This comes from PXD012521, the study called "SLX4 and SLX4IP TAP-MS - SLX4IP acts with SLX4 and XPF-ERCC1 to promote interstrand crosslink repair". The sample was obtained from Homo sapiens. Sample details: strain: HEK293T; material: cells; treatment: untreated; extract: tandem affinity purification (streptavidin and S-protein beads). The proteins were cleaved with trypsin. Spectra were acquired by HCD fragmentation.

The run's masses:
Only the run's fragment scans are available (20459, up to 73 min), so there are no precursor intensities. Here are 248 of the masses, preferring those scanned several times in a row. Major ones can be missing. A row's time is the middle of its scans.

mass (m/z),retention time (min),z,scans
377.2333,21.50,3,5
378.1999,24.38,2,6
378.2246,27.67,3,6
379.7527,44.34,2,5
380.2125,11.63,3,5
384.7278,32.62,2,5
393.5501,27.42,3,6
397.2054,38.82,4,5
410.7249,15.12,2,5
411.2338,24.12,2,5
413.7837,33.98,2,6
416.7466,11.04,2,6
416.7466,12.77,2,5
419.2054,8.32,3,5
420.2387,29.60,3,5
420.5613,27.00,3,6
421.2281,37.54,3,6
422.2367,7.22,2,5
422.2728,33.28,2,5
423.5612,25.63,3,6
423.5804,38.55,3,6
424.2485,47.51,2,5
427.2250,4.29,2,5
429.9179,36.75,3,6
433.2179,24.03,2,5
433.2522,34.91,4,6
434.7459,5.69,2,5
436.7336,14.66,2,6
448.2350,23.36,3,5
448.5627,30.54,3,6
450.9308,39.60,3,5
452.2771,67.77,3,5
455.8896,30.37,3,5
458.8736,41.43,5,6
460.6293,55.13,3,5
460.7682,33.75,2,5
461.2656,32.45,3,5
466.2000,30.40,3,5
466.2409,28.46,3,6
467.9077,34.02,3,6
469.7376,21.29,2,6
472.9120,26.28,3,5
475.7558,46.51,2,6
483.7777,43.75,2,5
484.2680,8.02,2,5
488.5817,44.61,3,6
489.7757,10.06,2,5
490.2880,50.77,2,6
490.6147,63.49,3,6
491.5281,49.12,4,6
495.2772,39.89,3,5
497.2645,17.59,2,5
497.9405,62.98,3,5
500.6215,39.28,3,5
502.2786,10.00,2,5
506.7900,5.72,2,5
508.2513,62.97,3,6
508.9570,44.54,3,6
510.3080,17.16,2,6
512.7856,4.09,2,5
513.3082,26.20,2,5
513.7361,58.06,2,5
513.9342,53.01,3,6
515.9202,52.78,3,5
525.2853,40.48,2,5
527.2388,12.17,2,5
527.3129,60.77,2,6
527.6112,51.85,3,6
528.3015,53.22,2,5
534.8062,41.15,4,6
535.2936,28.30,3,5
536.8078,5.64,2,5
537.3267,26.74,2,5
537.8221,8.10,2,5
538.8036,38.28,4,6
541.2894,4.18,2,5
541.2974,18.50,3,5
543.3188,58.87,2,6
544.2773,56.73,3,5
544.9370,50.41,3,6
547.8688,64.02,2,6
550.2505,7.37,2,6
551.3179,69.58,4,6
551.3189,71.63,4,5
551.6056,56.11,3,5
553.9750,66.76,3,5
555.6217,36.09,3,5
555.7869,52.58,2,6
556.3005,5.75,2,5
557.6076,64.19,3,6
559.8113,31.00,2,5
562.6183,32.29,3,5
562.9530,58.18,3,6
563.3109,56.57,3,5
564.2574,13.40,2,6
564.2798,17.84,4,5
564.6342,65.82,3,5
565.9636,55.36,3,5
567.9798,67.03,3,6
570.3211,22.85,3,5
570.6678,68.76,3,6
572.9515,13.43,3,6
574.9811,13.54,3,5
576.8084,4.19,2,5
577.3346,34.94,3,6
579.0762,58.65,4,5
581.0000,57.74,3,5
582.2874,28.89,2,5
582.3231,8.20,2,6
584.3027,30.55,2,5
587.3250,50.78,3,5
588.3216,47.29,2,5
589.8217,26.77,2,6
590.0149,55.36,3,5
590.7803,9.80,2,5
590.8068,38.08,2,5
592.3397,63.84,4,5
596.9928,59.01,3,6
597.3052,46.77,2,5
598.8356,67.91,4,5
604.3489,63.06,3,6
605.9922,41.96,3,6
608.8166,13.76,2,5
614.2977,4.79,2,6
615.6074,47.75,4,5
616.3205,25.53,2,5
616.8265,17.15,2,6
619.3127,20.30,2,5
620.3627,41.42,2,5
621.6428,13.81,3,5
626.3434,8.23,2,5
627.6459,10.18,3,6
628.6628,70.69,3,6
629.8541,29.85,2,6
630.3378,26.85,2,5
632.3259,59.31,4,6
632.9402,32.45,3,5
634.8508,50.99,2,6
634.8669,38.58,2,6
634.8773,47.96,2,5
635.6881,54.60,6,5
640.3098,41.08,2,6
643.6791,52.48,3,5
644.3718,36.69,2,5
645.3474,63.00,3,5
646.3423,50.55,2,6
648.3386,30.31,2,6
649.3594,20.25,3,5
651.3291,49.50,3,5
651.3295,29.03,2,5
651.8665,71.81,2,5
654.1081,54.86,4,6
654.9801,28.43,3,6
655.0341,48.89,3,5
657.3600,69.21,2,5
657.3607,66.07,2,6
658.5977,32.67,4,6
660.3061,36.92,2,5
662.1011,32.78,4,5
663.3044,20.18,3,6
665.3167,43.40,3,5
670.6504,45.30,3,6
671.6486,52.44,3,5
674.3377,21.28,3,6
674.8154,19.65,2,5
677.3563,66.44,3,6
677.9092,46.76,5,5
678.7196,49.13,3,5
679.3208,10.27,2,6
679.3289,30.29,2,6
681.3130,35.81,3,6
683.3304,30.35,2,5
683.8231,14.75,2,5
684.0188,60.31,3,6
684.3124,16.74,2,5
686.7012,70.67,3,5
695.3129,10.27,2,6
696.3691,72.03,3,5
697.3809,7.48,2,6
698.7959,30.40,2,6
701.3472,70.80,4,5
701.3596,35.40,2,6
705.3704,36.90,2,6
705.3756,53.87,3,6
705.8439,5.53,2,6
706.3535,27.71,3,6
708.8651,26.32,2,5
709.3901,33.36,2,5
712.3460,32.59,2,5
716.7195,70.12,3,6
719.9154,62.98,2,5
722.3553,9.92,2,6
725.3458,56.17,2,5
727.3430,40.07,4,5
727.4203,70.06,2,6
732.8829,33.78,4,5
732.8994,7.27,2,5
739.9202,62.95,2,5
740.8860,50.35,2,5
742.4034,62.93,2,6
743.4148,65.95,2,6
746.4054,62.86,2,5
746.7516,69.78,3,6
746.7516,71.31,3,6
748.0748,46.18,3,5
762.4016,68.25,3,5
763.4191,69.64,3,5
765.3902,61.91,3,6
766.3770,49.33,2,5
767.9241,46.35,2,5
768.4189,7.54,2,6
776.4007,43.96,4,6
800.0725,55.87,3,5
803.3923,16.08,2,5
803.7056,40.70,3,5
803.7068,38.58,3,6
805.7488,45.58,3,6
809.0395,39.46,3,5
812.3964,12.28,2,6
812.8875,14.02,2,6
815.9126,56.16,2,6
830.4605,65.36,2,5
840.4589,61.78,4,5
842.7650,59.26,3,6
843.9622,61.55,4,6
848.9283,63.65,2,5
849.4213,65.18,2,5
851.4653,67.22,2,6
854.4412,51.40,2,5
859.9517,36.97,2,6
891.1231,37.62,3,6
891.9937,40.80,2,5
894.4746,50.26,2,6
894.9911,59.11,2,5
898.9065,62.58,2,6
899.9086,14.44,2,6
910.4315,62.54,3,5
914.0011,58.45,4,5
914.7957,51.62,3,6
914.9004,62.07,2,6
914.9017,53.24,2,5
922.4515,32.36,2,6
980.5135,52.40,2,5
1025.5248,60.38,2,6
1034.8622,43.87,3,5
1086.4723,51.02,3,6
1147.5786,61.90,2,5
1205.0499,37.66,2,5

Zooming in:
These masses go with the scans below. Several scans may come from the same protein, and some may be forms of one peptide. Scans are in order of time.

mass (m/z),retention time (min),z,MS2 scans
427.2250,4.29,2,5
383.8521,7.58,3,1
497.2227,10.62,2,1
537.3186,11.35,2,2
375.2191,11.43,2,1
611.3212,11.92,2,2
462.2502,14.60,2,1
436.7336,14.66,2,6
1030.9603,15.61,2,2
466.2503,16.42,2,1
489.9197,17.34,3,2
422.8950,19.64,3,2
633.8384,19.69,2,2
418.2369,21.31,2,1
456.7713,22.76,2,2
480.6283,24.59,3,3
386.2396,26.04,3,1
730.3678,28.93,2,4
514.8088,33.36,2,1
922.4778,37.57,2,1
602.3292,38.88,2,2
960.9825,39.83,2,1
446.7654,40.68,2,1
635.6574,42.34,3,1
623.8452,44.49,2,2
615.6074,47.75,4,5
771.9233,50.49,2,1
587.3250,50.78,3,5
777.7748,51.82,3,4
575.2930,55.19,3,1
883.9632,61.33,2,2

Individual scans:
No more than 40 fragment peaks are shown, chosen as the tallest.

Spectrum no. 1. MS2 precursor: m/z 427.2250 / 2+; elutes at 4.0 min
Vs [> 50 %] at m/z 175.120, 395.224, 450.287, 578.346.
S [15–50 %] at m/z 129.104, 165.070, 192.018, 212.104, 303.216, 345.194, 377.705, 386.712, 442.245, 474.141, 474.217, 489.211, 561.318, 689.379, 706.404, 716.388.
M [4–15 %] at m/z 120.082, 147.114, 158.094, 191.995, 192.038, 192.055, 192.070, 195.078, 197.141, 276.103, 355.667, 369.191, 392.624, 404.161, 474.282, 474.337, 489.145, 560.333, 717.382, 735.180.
Top candidate: M[Oxidation]QAGFRK - confident
Protein: Anthrax toxin receptor-like (ANTXRL, A6NF34)
Peak identities: immonium F 120.082, y1-H2O 129.104, y1 147.114, b2-CH4SO 212.104, b2 276.103, y2 303.216, y6-NH3^2 345.194, precursor-CH4SO^2 395.224, b4 404.161, y3 450.287, y5-NH3 561.318, y5 578.346, y6-NH3 689.379, y6 706.404

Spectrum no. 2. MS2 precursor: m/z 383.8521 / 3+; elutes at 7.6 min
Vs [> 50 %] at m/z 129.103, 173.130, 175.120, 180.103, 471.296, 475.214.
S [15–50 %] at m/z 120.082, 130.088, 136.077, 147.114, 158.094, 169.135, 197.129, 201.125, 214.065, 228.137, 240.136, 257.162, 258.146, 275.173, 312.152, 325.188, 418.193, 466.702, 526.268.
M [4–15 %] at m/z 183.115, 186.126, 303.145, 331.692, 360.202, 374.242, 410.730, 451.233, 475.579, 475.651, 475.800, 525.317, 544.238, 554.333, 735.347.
Top candidate: SLNPDEM[Dioxidation]RR - fairly confident
Protein: Importin subunit alpha-5 (KPNA1, P52294)
Peak identities: y1-NH3 158.094, a2 173.130, y1 175.120, b2-H2O 183.115, b2 201.125, y4-H2O^2 303.145, y4^2 312.152, LNP internal 325.188, y6^2 418.193, y7-NH3^2 466.702, y7^2 475.214

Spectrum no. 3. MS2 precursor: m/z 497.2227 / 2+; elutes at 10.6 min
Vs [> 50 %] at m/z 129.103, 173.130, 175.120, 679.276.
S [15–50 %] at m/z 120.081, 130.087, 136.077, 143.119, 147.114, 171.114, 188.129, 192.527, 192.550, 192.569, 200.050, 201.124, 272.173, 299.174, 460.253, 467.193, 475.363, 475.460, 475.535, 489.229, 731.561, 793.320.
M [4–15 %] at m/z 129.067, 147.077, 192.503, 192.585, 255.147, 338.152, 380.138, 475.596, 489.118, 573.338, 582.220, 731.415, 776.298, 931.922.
Top candidate: SLNPDEM[Dioxidation]R - fairly confident
Protein: Importin subunit alpha-5 (KPNA1, P52294)
Peak identities: a2 173.130, y1 175.120, b2 201.124, y2 338.152, y3 467.193, y4 582.220, y5 679.276, y6-NH3 776.298, y6 793.320

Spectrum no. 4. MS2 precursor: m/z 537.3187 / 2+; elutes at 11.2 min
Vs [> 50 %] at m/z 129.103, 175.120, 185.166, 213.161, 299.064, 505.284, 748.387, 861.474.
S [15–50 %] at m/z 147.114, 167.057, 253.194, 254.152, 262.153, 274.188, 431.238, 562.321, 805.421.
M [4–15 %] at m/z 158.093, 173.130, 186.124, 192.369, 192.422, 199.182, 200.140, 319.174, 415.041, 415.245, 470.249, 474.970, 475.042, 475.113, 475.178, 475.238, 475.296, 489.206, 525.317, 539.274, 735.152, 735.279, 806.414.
Top candidate: VLLGETGKEK - fairly confident
Protein: Small ribosomal subunit protein uS17 (RPS11, P62280)
Peak identities: y1-H2O 129.103, y1 147.114, a2 185.166, b2 213.161, y8^2 431.238, y5 562.321, y7 748.387, y8 861.474

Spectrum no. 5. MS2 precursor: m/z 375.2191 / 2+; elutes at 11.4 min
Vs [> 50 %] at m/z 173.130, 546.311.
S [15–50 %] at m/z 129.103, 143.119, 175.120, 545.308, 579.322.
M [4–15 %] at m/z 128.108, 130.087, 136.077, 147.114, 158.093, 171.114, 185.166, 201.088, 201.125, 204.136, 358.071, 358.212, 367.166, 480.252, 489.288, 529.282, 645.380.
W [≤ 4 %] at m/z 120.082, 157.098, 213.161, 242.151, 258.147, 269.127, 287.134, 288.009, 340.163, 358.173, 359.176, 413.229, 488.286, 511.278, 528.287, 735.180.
Top candidate: AVVLM[Dioxidation]GK - fairly confident
Protein: Large ribosomal subunit protein uL10 (RPLP0, P05388)
Peak identities: y1-H2O 129.103, y1-NH3 130.087, a2 143.119, y1 147.114, b2 171.114, y2 204.136, y3 367.166, y4 480.252, b5-H2O 528.287, y5 579.322

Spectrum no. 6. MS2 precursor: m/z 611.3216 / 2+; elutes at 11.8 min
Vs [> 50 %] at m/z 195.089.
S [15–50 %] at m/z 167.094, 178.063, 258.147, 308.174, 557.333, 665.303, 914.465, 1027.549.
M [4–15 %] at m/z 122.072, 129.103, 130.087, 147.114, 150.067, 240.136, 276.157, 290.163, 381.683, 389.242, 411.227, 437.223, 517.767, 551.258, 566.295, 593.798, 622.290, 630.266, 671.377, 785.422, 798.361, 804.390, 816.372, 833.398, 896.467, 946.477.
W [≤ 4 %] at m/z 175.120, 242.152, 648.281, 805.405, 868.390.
Top candidate: GHLENNPALEK - confident
Protein: Large ribosomal subunit protein uL10 (RPLP0, P05388) (or a close relative)
Peak identities: y1-H2O 129.103, y1-NH3 130.087, y1 147.114, a2 167.094, b2 195.089, y2-H2O 258.147, y2 276.157, b3-H2O 290.163, b3 308.174, b7^2 381.683, y3 389.242, PALE internal 411.227, b5 551.258, y5 557.333, b6-NH3 648.281, b6 665.303, y6 671.377, y7 785.422, a8 805.405, b8-NH3 816.372, b8 833.398, y8 914.465, b9 946.477, y9 1027.549

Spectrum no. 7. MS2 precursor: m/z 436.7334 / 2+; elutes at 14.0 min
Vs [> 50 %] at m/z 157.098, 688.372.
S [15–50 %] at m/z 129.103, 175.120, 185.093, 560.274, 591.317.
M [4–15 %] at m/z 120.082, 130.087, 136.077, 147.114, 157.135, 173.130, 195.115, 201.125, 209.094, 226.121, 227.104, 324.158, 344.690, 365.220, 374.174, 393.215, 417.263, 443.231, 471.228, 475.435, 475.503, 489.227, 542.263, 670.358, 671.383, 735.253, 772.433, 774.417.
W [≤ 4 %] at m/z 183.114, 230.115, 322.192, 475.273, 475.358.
Top candidate: SPPPEFAK - confident
Protein: Importin subunit alpha-5 (KPNA1, P52294)
Peak identities: immonium F 120.082, y1-H2O 129.103, y1-NH3 130.087, y1 147.114, a2 157.098, b2 185.093, PP internal 195.115, y2-NH3 201.125, PE-H2O internal 209.094, PE internal 227.104, PPE internal 324.158, y6^2 344.690, y3 365.220, PEF internal 374.174, y7^2 393.215, PPEF internal 471.228, PPEFA internal 542.263, y5 591.317, y6-H2O 670.358, y6 688.372

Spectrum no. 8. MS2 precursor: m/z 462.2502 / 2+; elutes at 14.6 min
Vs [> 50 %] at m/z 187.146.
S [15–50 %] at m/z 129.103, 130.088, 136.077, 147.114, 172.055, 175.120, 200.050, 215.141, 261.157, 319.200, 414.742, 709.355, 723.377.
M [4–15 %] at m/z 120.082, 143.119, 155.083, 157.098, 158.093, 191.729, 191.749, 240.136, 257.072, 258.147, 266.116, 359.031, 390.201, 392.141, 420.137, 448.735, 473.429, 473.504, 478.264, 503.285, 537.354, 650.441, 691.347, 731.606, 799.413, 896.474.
Top candidate: TLATW[Dioxidation]ATK - doubtful
Protein: Importin subunit beta-1 (KPNB1, Q14974), if the peptide is right
Peak identities: y1-H2O 129.103, y1-NH3 130.088, y1 147.114, a2 187.146, b2 215.141, y3 319.200, y6-H2O 691.347, y6 709.355

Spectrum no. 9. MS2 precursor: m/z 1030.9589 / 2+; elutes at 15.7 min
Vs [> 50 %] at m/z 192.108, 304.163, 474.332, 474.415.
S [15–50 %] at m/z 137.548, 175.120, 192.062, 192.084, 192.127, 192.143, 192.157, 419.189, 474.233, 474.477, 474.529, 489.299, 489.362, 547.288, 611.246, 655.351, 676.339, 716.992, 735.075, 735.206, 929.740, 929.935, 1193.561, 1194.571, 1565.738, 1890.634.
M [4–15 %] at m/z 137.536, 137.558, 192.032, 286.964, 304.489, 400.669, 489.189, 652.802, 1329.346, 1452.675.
Top candidate: unidentified

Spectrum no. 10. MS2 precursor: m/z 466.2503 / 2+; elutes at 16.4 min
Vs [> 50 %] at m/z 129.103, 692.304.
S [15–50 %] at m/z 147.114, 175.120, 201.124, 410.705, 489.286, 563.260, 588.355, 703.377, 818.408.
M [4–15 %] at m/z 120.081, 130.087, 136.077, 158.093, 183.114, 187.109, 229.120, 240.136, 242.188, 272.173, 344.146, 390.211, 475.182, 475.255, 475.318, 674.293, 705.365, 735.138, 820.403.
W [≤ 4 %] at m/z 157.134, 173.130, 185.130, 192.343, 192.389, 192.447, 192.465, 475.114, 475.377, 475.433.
Top candidate: IDDVVNTR - confident
Protein: T-complex protein 1 subunit delta (CCT4, P50991)
Peak identities: y1-NH3 158.093, y1 175.120, a2 201.124, b2 229.120, b3 344.146, y3 390.211, y4 489.286, y5 588.355, y6 703.377, y7 818.408

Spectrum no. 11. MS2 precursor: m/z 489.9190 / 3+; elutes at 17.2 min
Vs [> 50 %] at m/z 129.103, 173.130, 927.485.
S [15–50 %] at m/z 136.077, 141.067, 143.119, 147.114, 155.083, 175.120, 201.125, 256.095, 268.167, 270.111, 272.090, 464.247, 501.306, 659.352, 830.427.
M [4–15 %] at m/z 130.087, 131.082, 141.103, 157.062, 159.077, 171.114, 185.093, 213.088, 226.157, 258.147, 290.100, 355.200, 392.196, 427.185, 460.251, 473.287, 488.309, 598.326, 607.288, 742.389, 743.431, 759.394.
Top candidate: ASDPGLPAEEPKEK - fairly confident
Protein: Multifunctional protein CAD (CAD, P27708)
Peak identities: y1-H2O 129.103, y1-NH3 130.087, a2 131.082, b2-H2O 141.067, y1 147.114, b2 159.077, b3-H2O 256.095, y2-H2O 258.147, PGL internal 268.167, DPG internal 270.111, EPK internal 355.200, PAEE internal 427.185, y8^2 464.247, y4 501.306, y6 759.394, y7 830.427, y8 927.485

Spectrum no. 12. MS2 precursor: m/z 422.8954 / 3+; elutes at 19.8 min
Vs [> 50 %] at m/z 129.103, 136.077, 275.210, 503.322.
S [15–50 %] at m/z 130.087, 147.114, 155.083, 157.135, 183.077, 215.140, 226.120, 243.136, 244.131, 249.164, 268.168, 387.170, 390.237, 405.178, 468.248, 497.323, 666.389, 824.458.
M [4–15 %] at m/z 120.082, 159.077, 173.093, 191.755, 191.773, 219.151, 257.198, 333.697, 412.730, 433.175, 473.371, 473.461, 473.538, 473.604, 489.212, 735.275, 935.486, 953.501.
Top candidate: EAIEGTYIDKK - confident
Protein: Small ribosomal subunit protein uS17 (RPS11, P62280)
Peak identities: y1-H2O 129.103, y1-NH3 130.087, immonium Y 136.077, y1 147.114, GT internal 159.077, a2 173.093, b2-H2O 183.077, IE-CO internal 215.140, IE internal 243.136, DK internal 244.131, y2-H2O 257.198, y2 275.210, y5^2 333.697, y3 390.237, y7^2 412.730, y8-H2O^2 468.248, y4 503.322, y5 666.389, y7 824.458, y8-H2O 935.486, y8 953.501

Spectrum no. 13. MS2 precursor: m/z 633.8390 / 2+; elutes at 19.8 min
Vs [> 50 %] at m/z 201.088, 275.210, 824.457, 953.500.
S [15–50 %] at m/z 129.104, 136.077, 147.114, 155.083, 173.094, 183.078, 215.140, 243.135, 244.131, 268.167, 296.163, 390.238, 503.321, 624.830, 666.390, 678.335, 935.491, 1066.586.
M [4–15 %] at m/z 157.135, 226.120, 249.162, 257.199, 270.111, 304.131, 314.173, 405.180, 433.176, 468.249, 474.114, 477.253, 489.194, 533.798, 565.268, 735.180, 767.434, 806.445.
Same neutral mass as scan 12, at another charge and at about the same time. Shared peaks include scan 12's y1, y2, y3, y4, y5, y7 and y8.
Top candidate: EAIEGTYIDKK - confident
Protein: Small ribosomal subunit protein uS17 (RPS11, P62280)
Peak identities: y1-H2O 129.104, immonium Y 136.077, y1 147.114, a2 173.094, b2-H2O 183.078, b2 201.088, IE-CO internal 215.140, IE internal 243.135, DK internal 244.131, y2-H2O 257.199, y2 275.210, b3-H2O 296.163, b3 314.173, y3 390.238, y8-H2O^2 468.249, y8^2 477.253, y4 503.321, y9^2 533.798, precursor-H2O^2 624.830, y5 666.390, y6 767.434, y7-H2O 806.445, y7 824.457, y8-H2O 935.491, y8 953.500, y9 1066.586

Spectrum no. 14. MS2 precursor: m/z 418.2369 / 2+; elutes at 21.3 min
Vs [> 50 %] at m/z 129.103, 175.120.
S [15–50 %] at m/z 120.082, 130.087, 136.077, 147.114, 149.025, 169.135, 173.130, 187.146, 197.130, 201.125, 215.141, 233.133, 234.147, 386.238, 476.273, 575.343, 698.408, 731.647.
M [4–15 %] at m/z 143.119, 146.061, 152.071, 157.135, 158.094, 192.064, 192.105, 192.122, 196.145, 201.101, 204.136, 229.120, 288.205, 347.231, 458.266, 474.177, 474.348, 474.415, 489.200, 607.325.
Top candidate: M[Oxidation]LVELSK - fairly confident; LM[Oxidation]VELSK - doubtful
Protein: T-complex protein 1 subunit delta (CCT4, P50991)
Peak identities under the best match: y1-H2O 129.103, y1-NH3 130.087, y1 147.114, b2-CH4SO 197.130, a2 233.133, y2 234.147, y3 347.231, precursor-CH4SO^2 386.238, y4-H2O 458.266, y4 476.273, y5 575.343

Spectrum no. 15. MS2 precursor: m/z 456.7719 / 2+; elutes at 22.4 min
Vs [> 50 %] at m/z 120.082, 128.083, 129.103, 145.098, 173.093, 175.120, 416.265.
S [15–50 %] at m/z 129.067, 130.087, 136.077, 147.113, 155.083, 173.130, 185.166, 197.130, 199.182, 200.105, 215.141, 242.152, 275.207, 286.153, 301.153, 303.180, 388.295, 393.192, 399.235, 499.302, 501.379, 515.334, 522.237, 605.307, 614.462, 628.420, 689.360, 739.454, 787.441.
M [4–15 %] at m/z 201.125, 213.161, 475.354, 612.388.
Top candidate: QTALLGGPR - fairly confident
Protein: Pleckstrin homology domain-containing family N member 1 (PLEKHN1, Q494U1)
Peak identities: y1 175.120, b3 301.153, y5 499.302, y6 612.388

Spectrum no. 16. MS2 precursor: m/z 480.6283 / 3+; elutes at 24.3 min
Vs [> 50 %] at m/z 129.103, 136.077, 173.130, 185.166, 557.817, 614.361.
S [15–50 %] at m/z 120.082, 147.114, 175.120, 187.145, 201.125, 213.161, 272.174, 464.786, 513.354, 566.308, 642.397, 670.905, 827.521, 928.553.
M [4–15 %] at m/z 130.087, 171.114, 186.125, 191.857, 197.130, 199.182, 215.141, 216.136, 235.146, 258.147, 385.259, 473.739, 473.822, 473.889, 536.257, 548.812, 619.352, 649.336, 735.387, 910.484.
Against scan 4, this peptide measures about 366.24 Da heavier. The peaks in common include scan 4's b2. Moved by the same mass, divided by the ion's charge: that scan's y1 to 513.354 (y4 here), y8^2 to 614.361 (y11^2 here).
Top candidate: VLLGETGKEKLPR - confident
Protein: Small ribosomal subunit protein uS17 (RPS11, P62280)
Peak identities: LG internal 171.114, y1 175.120, a2 185.166, GK internal 186.125, b2 213.161, KE internal 258.147, y2 272.174, y3 385.259, y8^2 464.786, y4 513.354, y10-H2O^2 548.812, y10^2 557.817, y11^2 614.361, y5 642.397, y12^2 670.905, y7 827.521

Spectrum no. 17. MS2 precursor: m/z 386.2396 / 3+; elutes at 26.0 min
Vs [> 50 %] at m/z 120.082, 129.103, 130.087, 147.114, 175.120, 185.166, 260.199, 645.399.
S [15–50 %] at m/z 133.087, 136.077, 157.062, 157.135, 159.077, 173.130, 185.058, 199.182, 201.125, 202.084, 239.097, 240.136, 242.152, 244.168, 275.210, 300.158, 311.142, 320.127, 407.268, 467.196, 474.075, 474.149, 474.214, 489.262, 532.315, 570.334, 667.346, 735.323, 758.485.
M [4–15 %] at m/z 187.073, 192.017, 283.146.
Top candidate: VLDAIIQEKK - confident
Protein: Structural maintenance of chromosomes protein 4 (SMC4, Q9NTJ3)
Peak identities: y1-H2O 129.103, y1-NH3 130.087, y1 147.114, a2 185.166, y2 275.210, LDA internal 300.158, y4 532.315, y5 645.399, y6 758.485

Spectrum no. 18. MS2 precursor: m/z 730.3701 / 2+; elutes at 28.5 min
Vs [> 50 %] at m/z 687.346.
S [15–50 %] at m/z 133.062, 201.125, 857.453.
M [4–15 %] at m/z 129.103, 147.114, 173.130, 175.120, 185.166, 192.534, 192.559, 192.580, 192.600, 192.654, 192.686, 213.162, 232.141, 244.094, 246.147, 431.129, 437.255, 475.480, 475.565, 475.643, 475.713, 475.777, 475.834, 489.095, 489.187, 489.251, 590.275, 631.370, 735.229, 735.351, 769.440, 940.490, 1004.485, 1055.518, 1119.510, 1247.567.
Top candidate: VLQDM[Oxidation]GLPTGAEGR - confident
Protein: Interleukin enhancer-binding factor 3 (ILF3, Q12906)
Peak identities: y1 175.120, a2 185.166, b2 213.162, y2 232.141, QD internal 244.094, y5 489.251, y7 687.346, y9 857.453, y10-CH4SO 940.490, y10 1004.485, y11-CH4SO 1055.518, y11 1119.510, y12 1247.567

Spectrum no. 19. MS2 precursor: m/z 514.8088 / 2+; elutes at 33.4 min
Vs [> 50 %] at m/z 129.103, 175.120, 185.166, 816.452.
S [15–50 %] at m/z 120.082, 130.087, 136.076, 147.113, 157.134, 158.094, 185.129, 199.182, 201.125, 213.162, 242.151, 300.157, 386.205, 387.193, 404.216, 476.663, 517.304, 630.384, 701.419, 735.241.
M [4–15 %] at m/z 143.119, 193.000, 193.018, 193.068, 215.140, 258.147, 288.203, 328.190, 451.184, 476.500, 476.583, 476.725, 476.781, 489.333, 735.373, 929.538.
Against scan 17, this peptide measures about 128.09 Da lighter. Recurring here: scan 17's y1. Moved by the same mass: that scan's y4 to 404.216 (y3 here), y5 to 517.304 (y4 here), y6 to 630.384 (y5 here).
Top candidate: VLDAIIQEK - confident
Protein: Structural maintenance of chromosomes protein 4 (SMC4, Q9NTJ3)
Peak identities: y1-H2O 129.103, y1-NH3 130.087, y1 147.113, AI-CO internal 157.134, AI internal 185.129, a2 185.166, b2 213.162, IQ internal 242.151, y2-H2O 258.147, LDA internal 300.157, b3 328.190, y3-H2O 386.205, y3-NH3 387.193, y3 404.216, y4 517.304, y5 630.384, y6 701.419, y7 816.452, y8 929.538

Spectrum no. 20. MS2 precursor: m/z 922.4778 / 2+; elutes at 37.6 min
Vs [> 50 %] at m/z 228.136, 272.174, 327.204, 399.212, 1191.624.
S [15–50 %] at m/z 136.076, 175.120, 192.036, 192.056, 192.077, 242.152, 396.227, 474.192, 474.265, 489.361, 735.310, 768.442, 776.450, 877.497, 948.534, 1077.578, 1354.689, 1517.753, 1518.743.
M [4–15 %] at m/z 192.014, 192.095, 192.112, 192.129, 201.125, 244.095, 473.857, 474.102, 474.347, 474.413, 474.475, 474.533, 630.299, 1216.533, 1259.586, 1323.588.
Top candidate: INVYYNEATGGKYVPR - confident
Protein: Tubulin beta-4B chain (TUBB4B, P68371)
Peak identities: immonium Y 136.076, y1 175.120, b2 228.136, NE internal 244.095, y2 272.174, b3 327.204, y7 776.450, y8 877.497, y9 948.534, y10 1077.578, y11 1191.624, y12 1354.689, y13 1517.753, y13 isotope 1518.743

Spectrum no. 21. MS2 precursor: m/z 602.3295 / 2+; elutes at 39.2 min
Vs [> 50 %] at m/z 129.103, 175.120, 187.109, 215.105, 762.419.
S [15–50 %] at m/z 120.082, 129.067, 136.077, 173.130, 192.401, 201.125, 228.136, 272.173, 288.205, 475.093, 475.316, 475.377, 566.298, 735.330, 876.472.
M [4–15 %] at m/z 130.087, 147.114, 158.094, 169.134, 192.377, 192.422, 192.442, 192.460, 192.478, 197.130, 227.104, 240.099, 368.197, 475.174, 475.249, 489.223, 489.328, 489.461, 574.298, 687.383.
Top candidate: DVLNPVYVER - confident
Protein: Nondiscriminating glutamyl-tRNA synthetase EARS2, mitochondrial (EARS2, Q5JPH6)
Peak identities: immonium Y 136.077, y1-NH3 158.094, PV-CO internal 169.134, y1 175.120, a2 187.109, PV internal 197.130, b2 215.105, LN internal 228.136, y4 566.298, y6 762.419, y7 876.472

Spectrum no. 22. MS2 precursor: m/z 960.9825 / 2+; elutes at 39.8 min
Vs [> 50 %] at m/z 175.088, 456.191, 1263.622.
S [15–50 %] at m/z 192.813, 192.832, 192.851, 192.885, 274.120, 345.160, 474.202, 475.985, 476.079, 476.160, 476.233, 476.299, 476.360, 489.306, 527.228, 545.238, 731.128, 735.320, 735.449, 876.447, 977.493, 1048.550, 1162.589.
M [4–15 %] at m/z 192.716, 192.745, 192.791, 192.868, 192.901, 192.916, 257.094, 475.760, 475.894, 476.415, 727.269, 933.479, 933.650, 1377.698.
Top candidate: EAAW[Oxidation]AITNATSGGSAEQIK - doubtful
Protein: Importin subunit alpha-5 (KPNA1, P52294), if the peptide is right
Peak identities: AAW[Oxidation] internal 345.160, b4-H2O 456.191, b4 474.202, b5-H2O 527.228, b5 545.238, y9 876.447, y10 977.493, y12 1162.589, y13 1263.622

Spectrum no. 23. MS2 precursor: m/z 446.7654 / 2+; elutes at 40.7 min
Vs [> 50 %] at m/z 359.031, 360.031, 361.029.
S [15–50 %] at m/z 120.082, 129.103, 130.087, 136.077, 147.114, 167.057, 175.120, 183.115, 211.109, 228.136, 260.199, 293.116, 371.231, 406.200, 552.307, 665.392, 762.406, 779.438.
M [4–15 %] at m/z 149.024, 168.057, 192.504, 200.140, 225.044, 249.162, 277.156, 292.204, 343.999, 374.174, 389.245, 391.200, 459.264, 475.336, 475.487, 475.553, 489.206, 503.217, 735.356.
Top candidate: LNLYELK - fairly confident
Protein: Proteasome subunit beta type-3 (PSMB3, P49720)
Peak identities: y1-H2O 129.103, y1-NH3 130.087, immonium Y 136.077, y1 147.114, a2 200.140, b2-NH3 211.109, b2 228.136, y2 260.199, y3-H2O 371.231, y3 389.245, NLY internal 391.200, LYE internal 406.200, y4 552.307, y5 665.392, y6-NH3 762.406, y6 779.438

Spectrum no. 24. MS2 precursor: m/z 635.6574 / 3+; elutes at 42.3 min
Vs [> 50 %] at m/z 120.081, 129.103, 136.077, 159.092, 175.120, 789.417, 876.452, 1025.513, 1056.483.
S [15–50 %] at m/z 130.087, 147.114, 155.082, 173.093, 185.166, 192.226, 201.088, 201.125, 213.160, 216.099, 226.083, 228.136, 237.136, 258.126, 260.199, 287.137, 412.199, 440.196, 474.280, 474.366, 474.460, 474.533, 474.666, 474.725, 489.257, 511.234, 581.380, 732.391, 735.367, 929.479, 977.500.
Top candidate: EAAWAITNATSGGSAEQIK - fairly confident
Protein: Importin subunit alpha-5 (KPNA1, P52294)
Peak identities: y1-H2O 129.103, y1-NH3 130.087, y1 147.114, immonium W 159.092, a2 173.093, b2 201.088, GSA internal 216.099, y2 260.199, TNA internal 287.137, b4-H2O 440.196, y10^2 489.257, b5-H2O 511.234, y7 732.391, y8 789.417, y9 876.452, y10 977.500

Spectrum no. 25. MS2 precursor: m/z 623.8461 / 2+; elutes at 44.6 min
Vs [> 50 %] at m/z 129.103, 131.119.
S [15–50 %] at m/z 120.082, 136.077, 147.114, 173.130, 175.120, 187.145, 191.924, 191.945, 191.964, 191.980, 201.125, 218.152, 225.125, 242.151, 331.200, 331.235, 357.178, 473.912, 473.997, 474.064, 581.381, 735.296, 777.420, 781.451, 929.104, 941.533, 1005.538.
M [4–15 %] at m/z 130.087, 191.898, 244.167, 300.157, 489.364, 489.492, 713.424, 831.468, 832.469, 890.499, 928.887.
Top candidate: LQDLGM[Oxidation]ELLAK - confident
Protein: E3 ubiquitin-protein ligase TRIM37 (TRIM37, O94972)
Peak identities: y1-H2O 129.103, y1-NH3 130.087, y1 147.114, y2-NH3 201.125, y2 218.152, b2-NH3 225.125, b2 242.151, y3 331.235, b3 357.178, y7-CH4SO 713.424, y7 777.420, y8 890.499, y9-CH4SO 941.533, y9 1005.538

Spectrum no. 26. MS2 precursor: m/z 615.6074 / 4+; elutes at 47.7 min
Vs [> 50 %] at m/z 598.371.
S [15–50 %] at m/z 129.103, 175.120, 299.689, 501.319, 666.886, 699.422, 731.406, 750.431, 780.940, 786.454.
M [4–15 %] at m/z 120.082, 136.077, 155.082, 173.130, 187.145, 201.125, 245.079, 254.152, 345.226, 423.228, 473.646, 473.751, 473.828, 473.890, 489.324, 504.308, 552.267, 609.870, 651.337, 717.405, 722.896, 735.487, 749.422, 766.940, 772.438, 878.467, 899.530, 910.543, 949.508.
Top candidate: KLLSKEPNPPIDEVISTPGVVAR - fairly confident
Protein: Importin subunit alpha-5 (KPNA1, P52294)
Peak identities: PG internal 155.082, LS-CO internal 173.130, y1 175.120, LS internal 201.125, DE internal 245.079, PGV internal 254.152, y6^2 299.689, y3 345.226, PPID internal 423.228, y5 501.319, PPIDE internal 552.267, y6 598.371, PPIDEV internal 651.337, b12^2 666.886, y7 699.422, b13-NH3^2 722.896, b13^2 731.406, b14^2 780.940, y8 786.454, y9 899.530, b8 910.543

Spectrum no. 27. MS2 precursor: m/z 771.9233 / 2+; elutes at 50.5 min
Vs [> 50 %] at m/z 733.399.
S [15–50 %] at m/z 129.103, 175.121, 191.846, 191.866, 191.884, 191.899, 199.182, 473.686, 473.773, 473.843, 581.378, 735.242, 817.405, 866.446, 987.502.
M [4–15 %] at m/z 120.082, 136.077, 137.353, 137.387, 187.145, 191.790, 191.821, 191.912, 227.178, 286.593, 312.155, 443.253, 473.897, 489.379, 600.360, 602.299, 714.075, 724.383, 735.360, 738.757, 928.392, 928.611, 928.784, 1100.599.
Top candidate: LLDTIGISQPQW[Oxidation]R - tentative; LLDTIGISQP[Oxidation]QWR - doubtful
Protein: Multifunctional protein CAD (CAD, P27708), if the peptide is right
Peak identities under the best match: y1 175.121, a2 199.182, b2 227.178, b4 443.253, y4 602.299, y6 817.405, y8 987.502, y9 1100.599

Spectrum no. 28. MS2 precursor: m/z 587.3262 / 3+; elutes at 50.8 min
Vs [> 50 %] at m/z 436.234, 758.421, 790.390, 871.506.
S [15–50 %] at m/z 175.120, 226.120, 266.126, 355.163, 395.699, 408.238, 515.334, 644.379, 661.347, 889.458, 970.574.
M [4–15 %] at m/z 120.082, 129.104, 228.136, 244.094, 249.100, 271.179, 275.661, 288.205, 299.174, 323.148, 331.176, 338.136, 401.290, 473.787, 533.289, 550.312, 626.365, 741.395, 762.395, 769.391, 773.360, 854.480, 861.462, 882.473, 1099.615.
Top candidate: HQGLPQEVLNENLLR - confident
Protein: Alpha-S1-casein (CSN1S1, P02662, Bos taurus), a common contaminant
Peak identities: y1 175.120, PQ internal 226.120, LN internal 228.136, NE internal 244.094, b2-NH3 249.100, b2 266.126, y2-NH3 271.179, y2 288.205, QGL internal 299.174, b3 323.148, b6^2 331.176, PQE internal 355.163, b7^2 395.699, y3 401.290, a4 408.238, b4 436.234, y4 515.334, b5 533.289, y9^2 550.312, y5-H2O 626.365, y5 644.379, b6 661.347, y6-NH3 741.395, y6 758.421, a7 762.395, b7-NH3 773.360, b7 790.390, y7-NH3 854.480, a8 861.462, y7 871.506, b8 889.458, y8 970.574, y9 1099.615

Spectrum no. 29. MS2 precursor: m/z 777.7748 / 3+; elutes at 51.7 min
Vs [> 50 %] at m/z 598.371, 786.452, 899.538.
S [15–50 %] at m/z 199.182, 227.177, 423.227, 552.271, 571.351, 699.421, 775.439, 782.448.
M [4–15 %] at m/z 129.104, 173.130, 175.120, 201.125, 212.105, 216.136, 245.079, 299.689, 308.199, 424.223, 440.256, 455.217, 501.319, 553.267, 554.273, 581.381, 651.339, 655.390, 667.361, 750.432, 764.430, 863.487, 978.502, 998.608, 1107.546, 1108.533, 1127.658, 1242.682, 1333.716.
Relative to scan 26, this peptide measures about 128.10 Da lighter. The peaks in common include scan 26's y1, y5, y6, y6^2, y7, y8 and y9. Shifted by that mass, divided by the ion's charge: scan 26's b8 to 782.448 (b7 here), b13^2 to 667.361 (b12^2 here).
Top candidate: LLSKEPNPPIDEVISTPGVVAR - confident
Protein: Importin subunit alpha-5 (KPNA1, P52294)
Peak identities: LS-CO internal 173.130, y1 175.120, a2 199.182, LS internal 201.125, PN internal 212.105, SK internal 216.136, b2 227.177, DE internal 245.079, y6^2 299.689, PPI internal 308.199, PPID internal 423.227, b8^2 440.256, PIDE internal 455.217, y5 501.319, PPIDE internal 552.271, b5 571.351, y6 598.371, PPIDEV internal 651.339, b12^2 667.361, y7 699.421, b7-H2O 764.430, y15^2 775.439, b7 782.448, y8 786.452, y9 899.538, y10 998.608, y11 1127.658, y12 1242.682, b12 1333.716

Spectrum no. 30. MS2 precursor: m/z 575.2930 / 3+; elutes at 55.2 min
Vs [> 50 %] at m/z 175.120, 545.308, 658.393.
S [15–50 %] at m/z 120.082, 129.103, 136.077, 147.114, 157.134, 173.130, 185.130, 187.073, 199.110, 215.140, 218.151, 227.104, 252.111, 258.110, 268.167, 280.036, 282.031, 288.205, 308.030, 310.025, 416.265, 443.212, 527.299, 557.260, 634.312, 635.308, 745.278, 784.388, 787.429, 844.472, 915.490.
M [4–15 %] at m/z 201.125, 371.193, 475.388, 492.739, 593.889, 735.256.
Top candidate: ALTVPELTQQM[Dioxidation]FDAK - doubtful; ALTVPELTQQM[Oxidation]FDSK - doubtful
Protein: Tubulin beta-4B chain (TUBB4B, P68371) (or a close relative), if the peptide is right
Peak identities under the best match: immonium F 120.082, y1-H2O 129.103, y1 147.114, a2 157.134, b2 185.130, y2-NH3 201.125, y2 218.151, b3-H2O 268.167, y9^2 557.260

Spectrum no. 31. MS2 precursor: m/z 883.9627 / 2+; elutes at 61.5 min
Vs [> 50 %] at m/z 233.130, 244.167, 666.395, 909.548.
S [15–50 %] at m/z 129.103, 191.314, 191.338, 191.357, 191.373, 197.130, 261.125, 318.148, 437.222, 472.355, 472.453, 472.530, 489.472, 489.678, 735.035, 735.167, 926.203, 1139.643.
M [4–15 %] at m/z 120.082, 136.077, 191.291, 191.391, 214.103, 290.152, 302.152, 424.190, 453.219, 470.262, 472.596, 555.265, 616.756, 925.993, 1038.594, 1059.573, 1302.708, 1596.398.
Top candidate: FGPYYTEPVIAGLDPK - fairly confident
Protein: Proteasome subunit beta type-3 (PSMB3, P49720)
Peak identities: immonium F 120.082, y1-H2O 129.103, immonium Y 136.077, y2 244.167, b3 302.152, GPY internal 318.148, PYY internal 424.190, y9 909.548, y10 1038.594, y11 1139.643, y12 1302.708

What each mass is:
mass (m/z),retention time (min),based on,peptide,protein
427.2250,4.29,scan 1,M[Oxidation]QAGFRK,ANTXRL
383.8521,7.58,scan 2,SLNPDEM[Dioxidation]RR,KPNA1
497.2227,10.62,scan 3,SLNPDEM[Dioxidation]R,KPNA1
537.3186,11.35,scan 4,VLLGETGKEK,RPS11
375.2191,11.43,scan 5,AVVLM[Dioxidation]GK,RPLP0
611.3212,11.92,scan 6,GHLENNPALEK,RPLP0 (or a close relative)
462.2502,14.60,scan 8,TLATW[Dioxidation]ATK (only a guess),"KPNB1, if the peptide is right"
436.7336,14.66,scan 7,SPPPEFAK,KPNA1
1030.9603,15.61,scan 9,no label,-
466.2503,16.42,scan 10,IDDVVNTR,CCT4
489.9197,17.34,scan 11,ASDPGLPAEEPKEK,CAD
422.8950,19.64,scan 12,EAIEGTYIDKK,RPS11
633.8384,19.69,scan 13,EAIEGTYIDKK,RPS11
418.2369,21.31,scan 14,M[Oxidation]LVELSK,CCT4
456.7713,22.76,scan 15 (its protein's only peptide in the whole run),QTALLGGPR,PLEKHN1 (rests on one peptide)
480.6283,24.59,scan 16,VLLGETGKEKLPR,RPS11
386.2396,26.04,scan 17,VLDAIIQEKK,SMC4
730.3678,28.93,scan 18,VLQDM[Oxidation]GLPTGAEGR,ILF3
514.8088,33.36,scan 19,VLDAIIQEK,SMC4
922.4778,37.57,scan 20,INVYYNEATGGKYVPR,TUBB4B
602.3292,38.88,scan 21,DVLNPVYVER,EARS2
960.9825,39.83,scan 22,EAAW[Oxidation]AITNATSGGSAEQIK (only a guess),"KPNA1, if the peptide is right"
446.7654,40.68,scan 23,LNLYELK,PSMB3
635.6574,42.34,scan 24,EAAWAITNATSGGSAEQIK,KPNA1
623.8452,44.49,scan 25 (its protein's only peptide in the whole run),LQDLGM[Oxidation]ELLAK,TRIM37 (rests on one peptide)
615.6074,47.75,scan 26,KLLSKEPNPPIDEVISTPGVVAR,KPNA1
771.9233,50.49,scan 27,LLDTIGISQPQW[Oxidation]R (uncertain),"CAD, if the peptide is right"
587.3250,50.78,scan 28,HQGLPQEVLNENLLR,"CSN1S1 of Bos taurus, a contaminant"
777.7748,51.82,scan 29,LLSKEPNPPIDEVISTPGVVAR,KPNA1
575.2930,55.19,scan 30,ALTVPELTQQM[Dioxidation]FDAK (only a guess),"TUBB4B (or a close relative), if the peptide is right"
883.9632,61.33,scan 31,FGPYYTEPVIAGLDPK,PSMB3

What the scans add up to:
- Scans 2, 3, 7, 24, 26 and 29: 6 peptides of Importin subunit alpha-5 (KPNA1, P52294). These scans cover residues 18-26, 108-130, 244-251 and 399-417 of its 538 residues. Scan 22 may belong here too.
- Scans 4, 12, 13 and 16: 3 peptides of Small ribosomal subunit protein uS17 (RPS11, P62280). These scans cover residues 23-35 and 49-59 of its 158 residues.
- Scans 5 and 6: 2 peptides of Large ribosomal subunit protein uL10 (RPLP0, P05388). These scans cover residues 51-57 and 67-77 of its 317 residues. 1 of the peptides could also come from a close relative.
- Scans 10 and 14: 2 peptides of T-complex protein 1 subunit delta (CCT4, P50991). These scans cover residues 90-96 and 532-539 of its 539 residues.
- Scans 17 and 19: 2 peptides of Structural maintenance of chromosomes protein 4 (SMC4, Q9NTJ3). These scans cover residues 599-608 of its 1288 residues.
- Scans 23 and 31: 2 peptides of Proteasome subunit beta type-3 (PSMB3, P49720). These scans cover residues 71-77 and 100-115 of its 205 residues.